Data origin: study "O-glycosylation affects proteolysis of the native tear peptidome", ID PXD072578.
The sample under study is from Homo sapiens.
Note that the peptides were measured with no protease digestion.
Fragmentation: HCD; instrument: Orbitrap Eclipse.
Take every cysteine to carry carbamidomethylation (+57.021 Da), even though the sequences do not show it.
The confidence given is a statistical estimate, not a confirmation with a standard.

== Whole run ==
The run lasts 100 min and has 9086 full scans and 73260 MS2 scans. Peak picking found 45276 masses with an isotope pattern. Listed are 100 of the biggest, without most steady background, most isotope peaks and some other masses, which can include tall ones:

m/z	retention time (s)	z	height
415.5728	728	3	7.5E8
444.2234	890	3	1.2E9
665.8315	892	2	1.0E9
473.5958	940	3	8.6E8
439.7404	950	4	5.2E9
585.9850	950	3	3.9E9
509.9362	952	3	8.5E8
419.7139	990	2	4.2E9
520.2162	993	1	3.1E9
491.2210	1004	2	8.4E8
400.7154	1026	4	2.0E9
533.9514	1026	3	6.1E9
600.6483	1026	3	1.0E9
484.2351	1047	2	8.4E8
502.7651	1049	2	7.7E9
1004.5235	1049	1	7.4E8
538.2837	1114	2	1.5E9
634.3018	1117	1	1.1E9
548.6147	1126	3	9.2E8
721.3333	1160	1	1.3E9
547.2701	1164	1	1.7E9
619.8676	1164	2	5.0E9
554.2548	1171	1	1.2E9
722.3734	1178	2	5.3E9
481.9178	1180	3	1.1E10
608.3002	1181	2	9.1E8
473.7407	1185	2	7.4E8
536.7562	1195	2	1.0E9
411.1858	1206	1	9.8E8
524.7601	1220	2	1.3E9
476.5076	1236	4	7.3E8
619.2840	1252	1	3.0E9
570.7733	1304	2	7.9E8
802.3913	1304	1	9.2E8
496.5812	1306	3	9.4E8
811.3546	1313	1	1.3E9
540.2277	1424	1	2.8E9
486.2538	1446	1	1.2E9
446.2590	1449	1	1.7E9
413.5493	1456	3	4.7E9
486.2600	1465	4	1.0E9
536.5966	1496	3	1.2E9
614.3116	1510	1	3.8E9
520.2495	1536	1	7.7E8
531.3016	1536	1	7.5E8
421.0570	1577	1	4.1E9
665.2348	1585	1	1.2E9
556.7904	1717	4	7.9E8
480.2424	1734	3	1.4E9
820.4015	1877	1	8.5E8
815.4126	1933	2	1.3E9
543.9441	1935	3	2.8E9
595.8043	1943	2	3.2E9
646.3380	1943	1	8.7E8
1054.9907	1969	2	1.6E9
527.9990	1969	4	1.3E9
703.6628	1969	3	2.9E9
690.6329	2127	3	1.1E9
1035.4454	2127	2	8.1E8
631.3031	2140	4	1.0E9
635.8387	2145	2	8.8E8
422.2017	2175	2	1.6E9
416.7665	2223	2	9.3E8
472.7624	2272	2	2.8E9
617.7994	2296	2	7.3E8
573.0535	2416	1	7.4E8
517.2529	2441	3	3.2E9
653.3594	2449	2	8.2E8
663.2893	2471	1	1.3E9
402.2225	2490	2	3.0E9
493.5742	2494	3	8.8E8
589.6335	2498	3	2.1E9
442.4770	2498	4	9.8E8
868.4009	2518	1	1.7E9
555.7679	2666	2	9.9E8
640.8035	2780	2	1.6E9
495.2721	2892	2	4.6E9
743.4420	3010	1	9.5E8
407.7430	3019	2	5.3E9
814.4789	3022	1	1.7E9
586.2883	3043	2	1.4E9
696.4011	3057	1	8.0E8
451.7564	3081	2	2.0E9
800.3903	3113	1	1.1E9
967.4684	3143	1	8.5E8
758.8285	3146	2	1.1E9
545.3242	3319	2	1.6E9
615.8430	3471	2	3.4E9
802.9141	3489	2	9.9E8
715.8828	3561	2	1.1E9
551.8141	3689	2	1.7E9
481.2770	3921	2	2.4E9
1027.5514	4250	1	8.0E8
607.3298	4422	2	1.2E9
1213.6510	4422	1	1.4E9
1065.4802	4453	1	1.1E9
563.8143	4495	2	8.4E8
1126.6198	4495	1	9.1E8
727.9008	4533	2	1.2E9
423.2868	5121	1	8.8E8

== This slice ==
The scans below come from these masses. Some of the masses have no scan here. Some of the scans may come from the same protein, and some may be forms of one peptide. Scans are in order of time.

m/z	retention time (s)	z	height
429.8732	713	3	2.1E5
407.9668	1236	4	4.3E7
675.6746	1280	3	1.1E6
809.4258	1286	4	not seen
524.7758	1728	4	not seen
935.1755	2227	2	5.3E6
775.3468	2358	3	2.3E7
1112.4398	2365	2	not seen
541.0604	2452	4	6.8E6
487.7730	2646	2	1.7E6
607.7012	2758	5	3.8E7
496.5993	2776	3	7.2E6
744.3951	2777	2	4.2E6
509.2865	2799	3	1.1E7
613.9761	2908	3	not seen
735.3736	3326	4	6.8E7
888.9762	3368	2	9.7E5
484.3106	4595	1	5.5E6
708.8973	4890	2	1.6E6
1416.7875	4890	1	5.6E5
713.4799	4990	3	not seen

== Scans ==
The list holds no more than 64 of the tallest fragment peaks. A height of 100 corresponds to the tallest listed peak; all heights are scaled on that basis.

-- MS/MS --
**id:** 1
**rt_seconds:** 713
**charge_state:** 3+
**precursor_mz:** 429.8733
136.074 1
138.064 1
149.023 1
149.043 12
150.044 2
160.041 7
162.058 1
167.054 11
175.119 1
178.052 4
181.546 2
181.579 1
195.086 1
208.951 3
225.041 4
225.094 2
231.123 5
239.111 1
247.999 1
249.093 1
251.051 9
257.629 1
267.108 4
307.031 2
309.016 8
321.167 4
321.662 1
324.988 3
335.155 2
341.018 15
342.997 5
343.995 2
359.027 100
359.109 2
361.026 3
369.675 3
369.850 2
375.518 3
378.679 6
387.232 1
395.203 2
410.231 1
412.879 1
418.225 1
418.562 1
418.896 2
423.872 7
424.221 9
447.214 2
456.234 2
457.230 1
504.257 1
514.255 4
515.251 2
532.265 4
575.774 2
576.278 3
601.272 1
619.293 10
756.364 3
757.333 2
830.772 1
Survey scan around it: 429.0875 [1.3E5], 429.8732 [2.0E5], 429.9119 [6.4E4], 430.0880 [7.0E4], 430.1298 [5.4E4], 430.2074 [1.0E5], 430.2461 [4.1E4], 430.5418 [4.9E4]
Top hit: HEKHHSHRGY - 0.99
Source protein: Histatin-3 (HTN3, P15516)
Marked peaks: 136.074 (imm(Y)) | 239.111 (a2+) | 249.093 (b2-H2O+) | 257.629 (b4-H2O++) | 267.108 (b2+) | 369.675 (b6-H2O++) | 378.679 (b6++) | 395.203 (b3+) | 423.872 (p-H2O+++) | 447.214 (b7++) | 514.255 (b4-H2O+) | 532.265 (b4+) | 575.774 (y9++) | 576.278 (y9++ iso1) | 619.293 (y5+) | 756.364 (b6+)

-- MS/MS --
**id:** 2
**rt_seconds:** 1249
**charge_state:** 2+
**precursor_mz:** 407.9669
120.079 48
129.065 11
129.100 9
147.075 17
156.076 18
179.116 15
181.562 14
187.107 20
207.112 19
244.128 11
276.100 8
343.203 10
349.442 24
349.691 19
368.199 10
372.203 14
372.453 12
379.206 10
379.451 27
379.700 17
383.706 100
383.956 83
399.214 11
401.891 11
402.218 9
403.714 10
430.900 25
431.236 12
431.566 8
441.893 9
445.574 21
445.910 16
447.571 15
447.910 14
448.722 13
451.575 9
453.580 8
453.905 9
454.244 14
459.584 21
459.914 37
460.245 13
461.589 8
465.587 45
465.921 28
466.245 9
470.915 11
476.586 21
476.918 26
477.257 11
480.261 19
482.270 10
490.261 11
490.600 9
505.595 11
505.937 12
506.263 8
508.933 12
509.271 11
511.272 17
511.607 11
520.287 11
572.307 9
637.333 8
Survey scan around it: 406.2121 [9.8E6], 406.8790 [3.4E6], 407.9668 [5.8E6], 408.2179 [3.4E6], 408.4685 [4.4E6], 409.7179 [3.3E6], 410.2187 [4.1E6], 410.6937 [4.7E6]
Top hit: no peptide assigned

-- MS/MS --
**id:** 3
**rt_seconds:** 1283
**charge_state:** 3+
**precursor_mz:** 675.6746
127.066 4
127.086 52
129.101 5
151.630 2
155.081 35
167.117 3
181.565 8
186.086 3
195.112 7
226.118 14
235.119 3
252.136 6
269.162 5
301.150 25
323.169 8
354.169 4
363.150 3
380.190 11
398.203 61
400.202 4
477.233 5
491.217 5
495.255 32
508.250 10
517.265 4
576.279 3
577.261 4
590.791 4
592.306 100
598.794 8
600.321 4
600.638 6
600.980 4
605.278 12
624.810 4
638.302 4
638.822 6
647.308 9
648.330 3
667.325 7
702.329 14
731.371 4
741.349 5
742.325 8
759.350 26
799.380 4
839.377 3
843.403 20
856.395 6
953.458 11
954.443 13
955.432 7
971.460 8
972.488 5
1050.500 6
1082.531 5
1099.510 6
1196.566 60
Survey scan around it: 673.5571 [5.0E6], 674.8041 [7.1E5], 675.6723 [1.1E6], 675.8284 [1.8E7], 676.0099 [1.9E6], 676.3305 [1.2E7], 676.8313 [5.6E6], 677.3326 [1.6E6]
Top hit: GPAGRPGEVGPPGPPGPAGEKGS - 0.80
Source protein: Collagen alpha-1(I) chain (COL1A1, P02452), if the peptide is right
Marked peaks: 127.086 (a2+) | 155.081 (b2+) | 226.118 (b3+) | 323.169 (y7++) | 400.202 (y9++) | 477.233 (y5+) | 576.279 (b7-NH3+) | 600.638 (y20+++) | 702.329 (y8+) | 799.380 (y9+) | 953.458 (y11+)
Another precursor seems to contribute: GPPQQGGHPPPPQG [z=2] - 301.150 (y3+) | 380.190 (b4+) | 398.203 (y4+) | 495.255 (y5+) | 508.250 (b5+) | 592.306 (y6+) | 759.350 (b8+) | 843.403 (y9+) | 971.460 (y10+) | 1050.500 (b11+)

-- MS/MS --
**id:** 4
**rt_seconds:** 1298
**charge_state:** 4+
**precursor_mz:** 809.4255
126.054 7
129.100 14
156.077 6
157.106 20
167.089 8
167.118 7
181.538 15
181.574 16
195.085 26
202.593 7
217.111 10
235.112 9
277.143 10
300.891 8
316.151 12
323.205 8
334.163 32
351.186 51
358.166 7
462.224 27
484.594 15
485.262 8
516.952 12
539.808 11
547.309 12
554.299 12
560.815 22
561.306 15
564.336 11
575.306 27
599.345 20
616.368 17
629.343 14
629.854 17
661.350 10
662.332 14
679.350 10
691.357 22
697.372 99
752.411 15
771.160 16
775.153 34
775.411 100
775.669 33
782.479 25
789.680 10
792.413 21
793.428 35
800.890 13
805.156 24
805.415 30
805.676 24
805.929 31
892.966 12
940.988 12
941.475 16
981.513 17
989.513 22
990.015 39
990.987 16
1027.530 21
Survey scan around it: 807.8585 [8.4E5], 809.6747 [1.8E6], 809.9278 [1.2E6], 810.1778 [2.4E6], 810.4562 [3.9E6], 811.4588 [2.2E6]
Top hit: not identified

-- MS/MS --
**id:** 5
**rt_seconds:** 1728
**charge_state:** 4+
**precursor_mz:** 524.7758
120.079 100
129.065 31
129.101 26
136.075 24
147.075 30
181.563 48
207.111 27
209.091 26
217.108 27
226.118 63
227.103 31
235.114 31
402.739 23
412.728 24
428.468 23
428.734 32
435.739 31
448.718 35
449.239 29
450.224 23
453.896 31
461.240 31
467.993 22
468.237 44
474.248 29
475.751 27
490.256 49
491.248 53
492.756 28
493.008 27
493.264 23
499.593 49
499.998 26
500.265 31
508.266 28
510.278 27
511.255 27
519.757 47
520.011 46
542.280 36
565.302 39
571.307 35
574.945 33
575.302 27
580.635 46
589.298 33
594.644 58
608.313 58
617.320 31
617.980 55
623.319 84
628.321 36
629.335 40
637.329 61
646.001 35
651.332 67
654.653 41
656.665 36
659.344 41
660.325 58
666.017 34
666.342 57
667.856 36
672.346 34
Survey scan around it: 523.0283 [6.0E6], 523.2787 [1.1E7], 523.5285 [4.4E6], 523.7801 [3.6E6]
Top hit: no peptide assigned

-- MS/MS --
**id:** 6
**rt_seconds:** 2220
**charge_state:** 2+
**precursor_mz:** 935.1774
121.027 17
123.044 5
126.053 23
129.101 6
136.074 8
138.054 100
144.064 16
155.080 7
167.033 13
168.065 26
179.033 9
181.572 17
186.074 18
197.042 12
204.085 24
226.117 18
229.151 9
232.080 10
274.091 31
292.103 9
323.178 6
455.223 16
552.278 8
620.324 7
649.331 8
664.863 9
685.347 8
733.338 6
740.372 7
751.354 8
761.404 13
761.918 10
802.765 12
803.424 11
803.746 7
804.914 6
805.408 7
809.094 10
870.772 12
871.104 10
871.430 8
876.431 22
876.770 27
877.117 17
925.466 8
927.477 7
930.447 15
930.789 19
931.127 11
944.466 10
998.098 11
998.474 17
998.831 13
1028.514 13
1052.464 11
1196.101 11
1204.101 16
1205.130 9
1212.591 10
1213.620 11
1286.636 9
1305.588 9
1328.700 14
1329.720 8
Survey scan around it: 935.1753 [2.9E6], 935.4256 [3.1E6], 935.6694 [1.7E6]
Top hit: unassigned

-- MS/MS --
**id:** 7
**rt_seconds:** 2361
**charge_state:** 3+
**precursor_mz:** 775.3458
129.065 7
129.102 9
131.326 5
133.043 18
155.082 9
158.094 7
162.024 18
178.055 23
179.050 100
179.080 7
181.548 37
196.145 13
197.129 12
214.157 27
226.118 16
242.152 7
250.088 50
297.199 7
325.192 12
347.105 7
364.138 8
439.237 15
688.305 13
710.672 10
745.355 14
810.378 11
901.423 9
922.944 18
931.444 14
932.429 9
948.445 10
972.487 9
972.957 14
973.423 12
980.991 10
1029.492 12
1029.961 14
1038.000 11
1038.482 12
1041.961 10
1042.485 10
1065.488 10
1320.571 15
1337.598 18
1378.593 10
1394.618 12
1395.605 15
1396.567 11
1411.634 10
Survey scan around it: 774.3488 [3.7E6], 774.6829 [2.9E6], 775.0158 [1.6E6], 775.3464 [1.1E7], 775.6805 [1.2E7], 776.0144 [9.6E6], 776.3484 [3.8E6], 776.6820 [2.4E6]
Top hit: unknown

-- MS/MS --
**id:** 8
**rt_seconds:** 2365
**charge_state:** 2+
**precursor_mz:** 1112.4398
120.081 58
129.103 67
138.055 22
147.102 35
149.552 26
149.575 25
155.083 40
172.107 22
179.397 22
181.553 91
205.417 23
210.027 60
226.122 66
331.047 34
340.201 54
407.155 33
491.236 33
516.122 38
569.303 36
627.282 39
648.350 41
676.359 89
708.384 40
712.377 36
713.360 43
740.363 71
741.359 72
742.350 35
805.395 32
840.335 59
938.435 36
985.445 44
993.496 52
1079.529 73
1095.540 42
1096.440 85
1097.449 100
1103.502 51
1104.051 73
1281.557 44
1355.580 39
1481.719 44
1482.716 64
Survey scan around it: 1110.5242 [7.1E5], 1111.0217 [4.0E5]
Top hit: not identified

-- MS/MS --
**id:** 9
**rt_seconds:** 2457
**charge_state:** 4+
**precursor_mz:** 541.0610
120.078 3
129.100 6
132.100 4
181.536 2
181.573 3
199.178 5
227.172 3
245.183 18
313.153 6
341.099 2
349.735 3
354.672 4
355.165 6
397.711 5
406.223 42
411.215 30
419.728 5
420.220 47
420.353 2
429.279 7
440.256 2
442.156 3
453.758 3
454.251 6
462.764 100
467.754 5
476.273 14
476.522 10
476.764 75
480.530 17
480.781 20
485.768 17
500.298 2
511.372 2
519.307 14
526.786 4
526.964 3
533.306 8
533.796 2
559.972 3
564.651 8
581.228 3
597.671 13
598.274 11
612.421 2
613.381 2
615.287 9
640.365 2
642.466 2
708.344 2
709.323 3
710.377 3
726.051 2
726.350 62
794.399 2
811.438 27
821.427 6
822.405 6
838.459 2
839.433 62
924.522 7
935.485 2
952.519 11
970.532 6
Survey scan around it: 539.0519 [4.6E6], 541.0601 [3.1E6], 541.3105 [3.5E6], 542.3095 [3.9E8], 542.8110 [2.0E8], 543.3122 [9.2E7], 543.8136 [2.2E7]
Top hit: unknown

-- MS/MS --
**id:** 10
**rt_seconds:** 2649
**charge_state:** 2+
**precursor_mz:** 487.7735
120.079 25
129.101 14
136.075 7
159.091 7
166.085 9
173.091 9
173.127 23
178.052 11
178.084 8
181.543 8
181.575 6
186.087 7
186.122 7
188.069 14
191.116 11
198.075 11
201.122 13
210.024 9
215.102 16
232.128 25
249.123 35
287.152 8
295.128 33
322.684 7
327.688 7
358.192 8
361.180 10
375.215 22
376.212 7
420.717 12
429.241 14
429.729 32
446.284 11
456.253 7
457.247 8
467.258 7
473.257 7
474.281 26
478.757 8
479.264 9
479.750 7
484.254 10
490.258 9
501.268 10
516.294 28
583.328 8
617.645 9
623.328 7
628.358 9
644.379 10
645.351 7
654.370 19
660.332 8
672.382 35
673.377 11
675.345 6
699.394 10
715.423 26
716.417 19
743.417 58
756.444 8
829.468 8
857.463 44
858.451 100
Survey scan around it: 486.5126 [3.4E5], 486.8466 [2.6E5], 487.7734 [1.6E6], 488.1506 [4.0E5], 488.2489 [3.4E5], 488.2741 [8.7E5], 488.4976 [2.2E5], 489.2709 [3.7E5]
Top hit: AFRVPTANV - 0.99
Source protein: Glyceraldehyde-3-phosphate dehydrogenase (GAPDH, P04406)
Marked peaks: 120.079 (imm(F)) | 191.116 (a2+) | 215.102 (y2-NH3+) | 232.128 (y2+) | 327.688 (b6-H2O++) | 358.192 (b3-NH3+) | 375.215 (b3+) | 420.717 (b8-NH3++) | 429.241 (b8++) | 457.247 (b4-NH3+) | 474.281 (b4+) | 479.264 (p-NH3++) | 501.268 (y5+) | 654.370 (b6-H2O+) | 672.382 (b6+) | 715.423 (a7+) | 743.417 (b7+) | 756.444 (y7+) | 829.468 (a8+) | 857.463 (b8+)

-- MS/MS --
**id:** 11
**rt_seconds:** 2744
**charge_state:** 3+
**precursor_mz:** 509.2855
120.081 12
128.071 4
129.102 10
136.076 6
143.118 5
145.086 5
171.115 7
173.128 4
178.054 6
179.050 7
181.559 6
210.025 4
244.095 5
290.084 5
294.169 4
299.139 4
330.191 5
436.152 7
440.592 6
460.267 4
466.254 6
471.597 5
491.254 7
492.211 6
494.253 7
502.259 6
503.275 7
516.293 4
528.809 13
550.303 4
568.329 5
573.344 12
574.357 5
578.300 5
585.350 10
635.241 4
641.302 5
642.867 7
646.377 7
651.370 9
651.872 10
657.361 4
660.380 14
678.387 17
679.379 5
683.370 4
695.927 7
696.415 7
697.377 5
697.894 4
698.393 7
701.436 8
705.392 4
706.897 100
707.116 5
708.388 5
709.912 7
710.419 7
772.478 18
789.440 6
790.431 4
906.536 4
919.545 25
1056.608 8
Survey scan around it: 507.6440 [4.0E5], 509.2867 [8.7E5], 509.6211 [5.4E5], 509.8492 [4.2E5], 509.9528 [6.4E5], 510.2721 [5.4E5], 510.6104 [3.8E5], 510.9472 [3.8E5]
Top hit: IGADLHFAKGLREV - 0.99
Source protein: Phospholipid transfer protein (PLTP, P55058)
Marked peaks: 120.081 (imm(F)) | 143.118 (a2+) | 171.115 (b2+) | 244.095 (internal GAD) | 471.597 (y13+++) | 528.809 (y9++) | 573.344 (y5+) | 585.350 (y10++) | 642.867 (y11++) | 678.387 (y12++) | 697.894 (y13-H2O++) | 698.393 (y13-NH3++) | 701.436 (y6+) | 706.897 (y13++) | 772.478 (y7+) | 919.545 (y8+) | 1056.608 (y9+)

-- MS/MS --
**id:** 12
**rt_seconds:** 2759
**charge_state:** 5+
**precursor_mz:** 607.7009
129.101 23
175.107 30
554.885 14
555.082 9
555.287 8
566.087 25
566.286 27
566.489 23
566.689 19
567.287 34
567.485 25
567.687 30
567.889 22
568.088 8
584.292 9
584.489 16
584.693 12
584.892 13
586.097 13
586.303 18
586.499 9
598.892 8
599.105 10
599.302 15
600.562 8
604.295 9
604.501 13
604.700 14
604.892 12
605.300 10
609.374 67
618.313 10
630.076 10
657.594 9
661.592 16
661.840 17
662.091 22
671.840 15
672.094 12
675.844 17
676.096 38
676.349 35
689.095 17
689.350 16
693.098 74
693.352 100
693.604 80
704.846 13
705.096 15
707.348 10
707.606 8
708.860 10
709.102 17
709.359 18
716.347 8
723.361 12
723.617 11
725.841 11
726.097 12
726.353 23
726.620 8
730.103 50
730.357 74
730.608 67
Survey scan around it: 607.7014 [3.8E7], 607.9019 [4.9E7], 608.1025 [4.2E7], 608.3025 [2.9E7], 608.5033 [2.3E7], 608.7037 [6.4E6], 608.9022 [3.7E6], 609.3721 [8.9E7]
Top hit: unidentified

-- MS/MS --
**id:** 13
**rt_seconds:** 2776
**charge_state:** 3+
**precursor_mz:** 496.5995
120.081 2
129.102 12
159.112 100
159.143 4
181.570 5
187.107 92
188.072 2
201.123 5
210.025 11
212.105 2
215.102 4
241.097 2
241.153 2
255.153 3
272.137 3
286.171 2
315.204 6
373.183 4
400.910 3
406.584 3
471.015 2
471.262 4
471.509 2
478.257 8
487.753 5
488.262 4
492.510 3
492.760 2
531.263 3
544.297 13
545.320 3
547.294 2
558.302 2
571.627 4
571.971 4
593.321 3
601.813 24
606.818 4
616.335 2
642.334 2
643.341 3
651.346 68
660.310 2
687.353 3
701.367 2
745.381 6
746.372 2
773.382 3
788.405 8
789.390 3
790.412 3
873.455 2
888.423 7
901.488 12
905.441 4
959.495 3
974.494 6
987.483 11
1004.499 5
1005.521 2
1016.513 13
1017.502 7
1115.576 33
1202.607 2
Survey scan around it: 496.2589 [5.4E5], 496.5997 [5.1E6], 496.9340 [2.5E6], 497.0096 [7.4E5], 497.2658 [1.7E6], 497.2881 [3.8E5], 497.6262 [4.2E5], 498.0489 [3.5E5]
Top hit: SVVDLTCRLEKPA - 0.99
Source protein: Glyceraldehyde-3-phosphate dehydrogenase (GAPDH, P04406)
Marked peaks: 159.112 (a2+) | 187.107 (b2+) | 215.102 (internal VD) | 286.171 (b3+) | 315.204 (y3+) | 487.753 (y8++) | 531.263 (internal LTCR) | 544.297 (y9++) | 601.813 (y10++) | 642.334 (b11-H2O++) | 651.346 (b11++) | 873.455 (y7+) | 974.494 (y8+) | 1202.607 (y10+)

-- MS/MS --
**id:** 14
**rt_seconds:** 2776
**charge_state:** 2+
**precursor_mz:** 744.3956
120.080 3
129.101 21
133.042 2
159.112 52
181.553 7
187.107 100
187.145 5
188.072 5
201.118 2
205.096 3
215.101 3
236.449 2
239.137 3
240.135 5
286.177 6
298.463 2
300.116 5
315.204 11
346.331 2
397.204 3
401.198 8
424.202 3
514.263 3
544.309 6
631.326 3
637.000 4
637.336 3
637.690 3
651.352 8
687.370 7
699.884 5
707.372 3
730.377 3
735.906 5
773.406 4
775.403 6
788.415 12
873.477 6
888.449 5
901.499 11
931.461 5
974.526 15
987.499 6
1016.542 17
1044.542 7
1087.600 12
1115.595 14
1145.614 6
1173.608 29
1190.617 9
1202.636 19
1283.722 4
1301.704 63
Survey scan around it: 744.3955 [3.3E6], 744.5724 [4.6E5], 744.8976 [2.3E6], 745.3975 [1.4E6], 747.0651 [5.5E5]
The same neutral mass as scan 13, in a different charge state and at about the same time. Recurring here: that scan's b2+, b3+, b11++, y3+ and y9++.
Top hit: SVVDLTCRLEKPA - 0.99
Source protein: Glyceraldehyde-3-phosphate dehydrogenase (GAPDH, P04406)
Marked peaks: 159.112 (a2+) | 187.107 (b2+) | 286.177 (b3+) | 315.204 (y3+) | 401.198 (b4+) | 514.263 (b9-NH3++) | 544.309 (y9++) | 651.352 (b11++) | 699.884 (b12++) | 873.477 (y7+) | 931.461 (b8+) | 974.526 (y8+) | 1044.542 (b9+) | 1087.600 (y9+) | 1145.614 (a10+) | 1173.608 (b10+) | 1202.636 (y10+) | 1301.704 (b11+)

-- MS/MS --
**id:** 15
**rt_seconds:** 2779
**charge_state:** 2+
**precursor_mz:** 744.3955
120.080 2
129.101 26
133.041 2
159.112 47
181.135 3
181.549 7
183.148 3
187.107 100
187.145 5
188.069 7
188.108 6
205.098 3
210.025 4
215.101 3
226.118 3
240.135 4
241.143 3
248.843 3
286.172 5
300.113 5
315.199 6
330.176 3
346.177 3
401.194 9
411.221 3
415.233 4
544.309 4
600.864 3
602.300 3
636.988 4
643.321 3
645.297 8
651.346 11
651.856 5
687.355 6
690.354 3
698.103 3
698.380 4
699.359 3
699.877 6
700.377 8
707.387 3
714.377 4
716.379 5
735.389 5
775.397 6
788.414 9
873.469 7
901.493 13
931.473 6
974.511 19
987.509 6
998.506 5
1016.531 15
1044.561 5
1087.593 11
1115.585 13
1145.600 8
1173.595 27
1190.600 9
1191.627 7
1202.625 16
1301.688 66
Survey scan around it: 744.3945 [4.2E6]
Same precursor as scan 14 and at about the same time. Shared peaks include that scan's b11++, b12++, y3+, y7+, y8+, y9+, y9++ and y10+.
Top hit: SVVDLTCRLEKPA - 0.99
Source protein: Glyceraldehyde-3-phosphate dehydrogenase (GAPDH, P04406)
Marked peaks: 159.112 (a2+) | 187.107 (b2+) | 215.101 (internal VD) | 286.172 (b3+) | 315.199 (y3+) | 544.309 (y9++) | 651.346 (b11++) | 699.877 (b12++) | 700.377 (b12++ iso1) | 735.389 (p-H2O++) | 873.469 (y7+) | 931.473 (b8+) | 974.511 (y8+) | 1044.561 (b9+) | 1087.593 (y9+) | 1145.600 (a10+) | 1173.595 (b10+) | 1202.625 (y10+) | 1301.688 (b11+)

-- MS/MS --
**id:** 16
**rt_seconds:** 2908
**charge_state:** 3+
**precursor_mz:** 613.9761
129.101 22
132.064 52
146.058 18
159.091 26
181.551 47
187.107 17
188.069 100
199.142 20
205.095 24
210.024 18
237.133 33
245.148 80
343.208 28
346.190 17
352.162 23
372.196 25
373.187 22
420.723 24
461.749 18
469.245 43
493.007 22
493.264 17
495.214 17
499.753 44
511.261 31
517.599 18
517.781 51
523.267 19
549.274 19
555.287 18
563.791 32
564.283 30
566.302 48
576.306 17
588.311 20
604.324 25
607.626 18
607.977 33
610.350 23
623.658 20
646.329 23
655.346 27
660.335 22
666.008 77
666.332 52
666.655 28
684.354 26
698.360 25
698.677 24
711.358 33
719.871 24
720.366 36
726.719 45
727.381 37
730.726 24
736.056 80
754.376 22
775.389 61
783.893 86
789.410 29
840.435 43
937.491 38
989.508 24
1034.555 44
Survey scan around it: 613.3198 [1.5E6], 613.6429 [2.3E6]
Top hit: LVGSKEEPPPARSGSGGGSA - 0.90
Source protein: Serine/threonine-protein kinase WNK1 (WNK1, Q9H4A3)
Marked peaks: 372.196 (b7++) | 420.723 (b8++) | 469.245 (b9++) | 517.781 (b10++) | 549.274 (y13++) | 607.977 (p-H2O+++) | 775.389 (b16++) | 840.435 (b8+) | 937.491 (b9+) | 1034.555 (b10+)

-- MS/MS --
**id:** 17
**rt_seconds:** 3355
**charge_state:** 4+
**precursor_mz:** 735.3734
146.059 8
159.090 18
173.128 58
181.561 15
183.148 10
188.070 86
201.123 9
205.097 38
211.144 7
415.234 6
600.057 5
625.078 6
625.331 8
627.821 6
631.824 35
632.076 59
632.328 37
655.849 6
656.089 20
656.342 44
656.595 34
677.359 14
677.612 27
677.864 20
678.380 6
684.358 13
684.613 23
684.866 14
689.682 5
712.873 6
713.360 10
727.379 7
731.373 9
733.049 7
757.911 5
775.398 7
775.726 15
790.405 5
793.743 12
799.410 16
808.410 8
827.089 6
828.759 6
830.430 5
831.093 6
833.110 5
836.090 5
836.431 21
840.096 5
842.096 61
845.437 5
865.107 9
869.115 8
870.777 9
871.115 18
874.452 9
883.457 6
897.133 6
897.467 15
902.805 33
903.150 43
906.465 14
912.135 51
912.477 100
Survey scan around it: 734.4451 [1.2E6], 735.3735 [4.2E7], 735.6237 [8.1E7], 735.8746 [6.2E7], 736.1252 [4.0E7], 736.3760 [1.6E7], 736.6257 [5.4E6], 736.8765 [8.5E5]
Top hit: no confident match

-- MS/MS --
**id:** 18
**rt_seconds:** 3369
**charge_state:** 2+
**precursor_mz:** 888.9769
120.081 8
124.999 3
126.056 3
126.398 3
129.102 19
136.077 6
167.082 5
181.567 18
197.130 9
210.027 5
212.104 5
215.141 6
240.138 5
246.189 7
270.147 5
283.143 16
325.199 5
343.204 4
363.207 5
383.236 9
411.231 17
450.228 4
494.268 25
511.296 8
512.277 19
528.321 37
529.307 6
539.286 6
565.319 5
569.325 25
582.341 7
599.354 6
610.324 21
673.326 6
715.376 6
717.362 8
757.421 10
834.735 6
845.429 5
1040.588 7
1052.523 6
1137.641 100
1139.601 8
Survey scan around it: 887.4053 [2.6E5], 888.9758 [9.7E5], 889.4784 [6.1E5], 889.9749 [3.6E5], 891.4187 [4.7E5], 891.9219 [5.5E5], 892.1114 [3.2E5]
Top hit: (pyro)-QSVLTQPPSVSAAPGQKV - 0.90
Source protein: Immunoglobulin lambda variable 1-51 (IGLV1-51, P01701)
Marked peaks: 197.130 (internal LT-H2O) | 215.141 (internal LT) | 240.138 (internal AAP) | 270.147 (a3+) | 283.143 (internal PGQ) | 343.204 (internal LTQ) | 383.236 (a4+) | 411.231 (b4+) | 494.268 (b5-H2O+) | 511.296 (y5-NH3+) | 512.277 (b5+) | 528.321 (y5+) | 539.286 (internal PPSVSA) | 569.325 (y12++) | 599.354 (y6+) | 757.421 (y8+) | 1040.588 (y11+) | 1137.641 (y12+)

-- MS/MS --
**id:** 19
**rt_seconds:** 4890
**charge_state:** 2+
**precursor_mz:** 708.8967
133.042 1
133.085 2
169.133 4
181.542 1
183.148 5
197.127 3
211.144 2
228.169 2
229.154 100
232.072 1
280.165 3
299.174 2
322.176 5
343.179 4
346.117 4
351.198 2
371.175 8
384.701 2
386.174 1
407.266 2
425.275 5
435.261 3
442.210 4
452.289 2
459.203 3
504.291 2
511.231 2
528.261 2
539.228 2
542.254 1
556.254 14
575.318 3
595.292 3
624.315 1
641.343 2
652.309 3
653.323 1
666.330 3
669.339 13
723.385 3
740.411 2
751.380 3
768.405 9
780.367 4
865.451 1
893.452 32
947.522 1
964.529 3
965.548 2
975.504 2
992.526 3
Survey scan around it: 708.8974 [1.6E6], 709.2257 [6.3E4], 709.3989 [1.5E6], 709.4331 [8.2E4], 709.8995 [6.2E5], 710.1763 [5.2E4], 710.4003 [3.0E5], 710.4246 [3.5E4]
Top hit: (pyro)-QIPLCANLVPVPI - 0.99
Source protein: Alpha-1-acid glycoprotein 2 (ORM2, P19652) (or a close relative)
Marked peaks: 133.042 (imm(C(cam))) | 197.127 (a2+) | 211.144 (y2-H2O+) | 229.154 (y2+) | 299.174 (internal ANL) | 322.176 (b3+) | 346.117 (internal CAN) | 371.175 (internal PLC) | 407.266 (y4-H2O+) | 425.275 (y4+) | 435.261 (b4+) | 442.210 (internal PLCA) | 459.203 (internal LCAN) | 556.254 (internal PLCAN) | 595.292 (b5+) | 666.330 (b6+) | 669.339 (internal PLCANL) | 780.367 (b7+) | 893.452 (b8+) | 964.529 (a9+) | 975.504 (b9-NH3+) | 992.526 (b9+)

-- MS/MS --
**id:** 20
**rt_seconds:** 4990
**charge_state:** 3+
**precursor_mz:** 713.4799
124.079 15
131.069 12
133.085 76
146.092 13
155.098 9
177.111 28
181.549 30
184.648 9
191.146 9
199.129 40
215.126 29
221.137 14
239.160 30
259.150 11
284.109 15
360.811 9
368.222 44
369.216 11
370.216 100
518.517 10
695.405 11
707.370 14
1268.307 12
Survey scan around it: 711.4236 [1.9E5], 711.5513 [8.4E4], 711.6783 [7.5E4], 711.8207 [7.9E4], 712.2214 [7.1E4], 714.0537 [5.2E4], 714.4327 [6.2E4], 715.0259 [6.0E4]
Top hit: unidentified

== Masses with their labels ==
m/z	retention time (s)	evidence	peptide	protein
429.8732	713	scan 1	HEKHHSHRGY	HTN3
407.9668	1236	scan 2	no label	-
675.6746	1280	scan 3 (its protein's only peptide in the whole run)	GPAGRPGEVGPPGPPGPAGEKGS (uncertain)	COL1A1, if the peptide is right (rests on one peptide)
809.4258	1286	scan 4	no label	-
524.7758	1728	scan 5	no label	-
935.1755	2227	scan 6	no label	-
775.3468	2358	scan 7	no label	-
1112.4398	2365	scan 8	no label	-
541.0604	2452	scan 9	no label	-
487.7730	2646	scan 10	AFRVPTANV	GAPDH
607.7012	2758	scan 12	no label	-
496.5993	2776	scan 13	SVVDLTCRLEKPA	GAPDH
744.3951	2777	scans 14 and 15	SVVDLTCRLEKPA	GAPDH
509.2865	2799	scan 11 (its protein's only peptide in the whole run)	IGADLHFAKGLREV	PLTP (rests on one peptide)
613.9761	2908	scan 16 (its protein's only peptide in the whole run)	LVGSKEEPPPARSGSGGGSA	WNK1 (rests on one peptide)
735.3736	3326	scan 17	no label	-
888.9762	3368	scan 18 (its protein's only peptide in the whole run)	(pyro)-QSVLTQPPSVSAAPGQKV	IGLV1-51 (rests on one peptide)
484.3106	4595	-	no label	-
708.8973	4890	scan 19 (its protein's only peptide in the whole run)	(pyro)-QIPLCANLVPVPI	ORM2 (or a close relative) (rests on one peptide)
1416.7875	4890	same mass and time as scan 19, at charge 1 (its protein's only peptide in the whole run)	(pyro)-QIPLCANLVPVPI	ORM2 (or a close relative) (rests on one peptide)
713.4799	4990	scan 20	no label	-

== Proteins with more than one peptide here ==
- Scans 10, 13, 14 and 15: 2 peptides of Glyceraldehyde-3-phosphate dehydrogenase (GAPDH, P04406). These scans cover residues 232-253 of its 335 residues.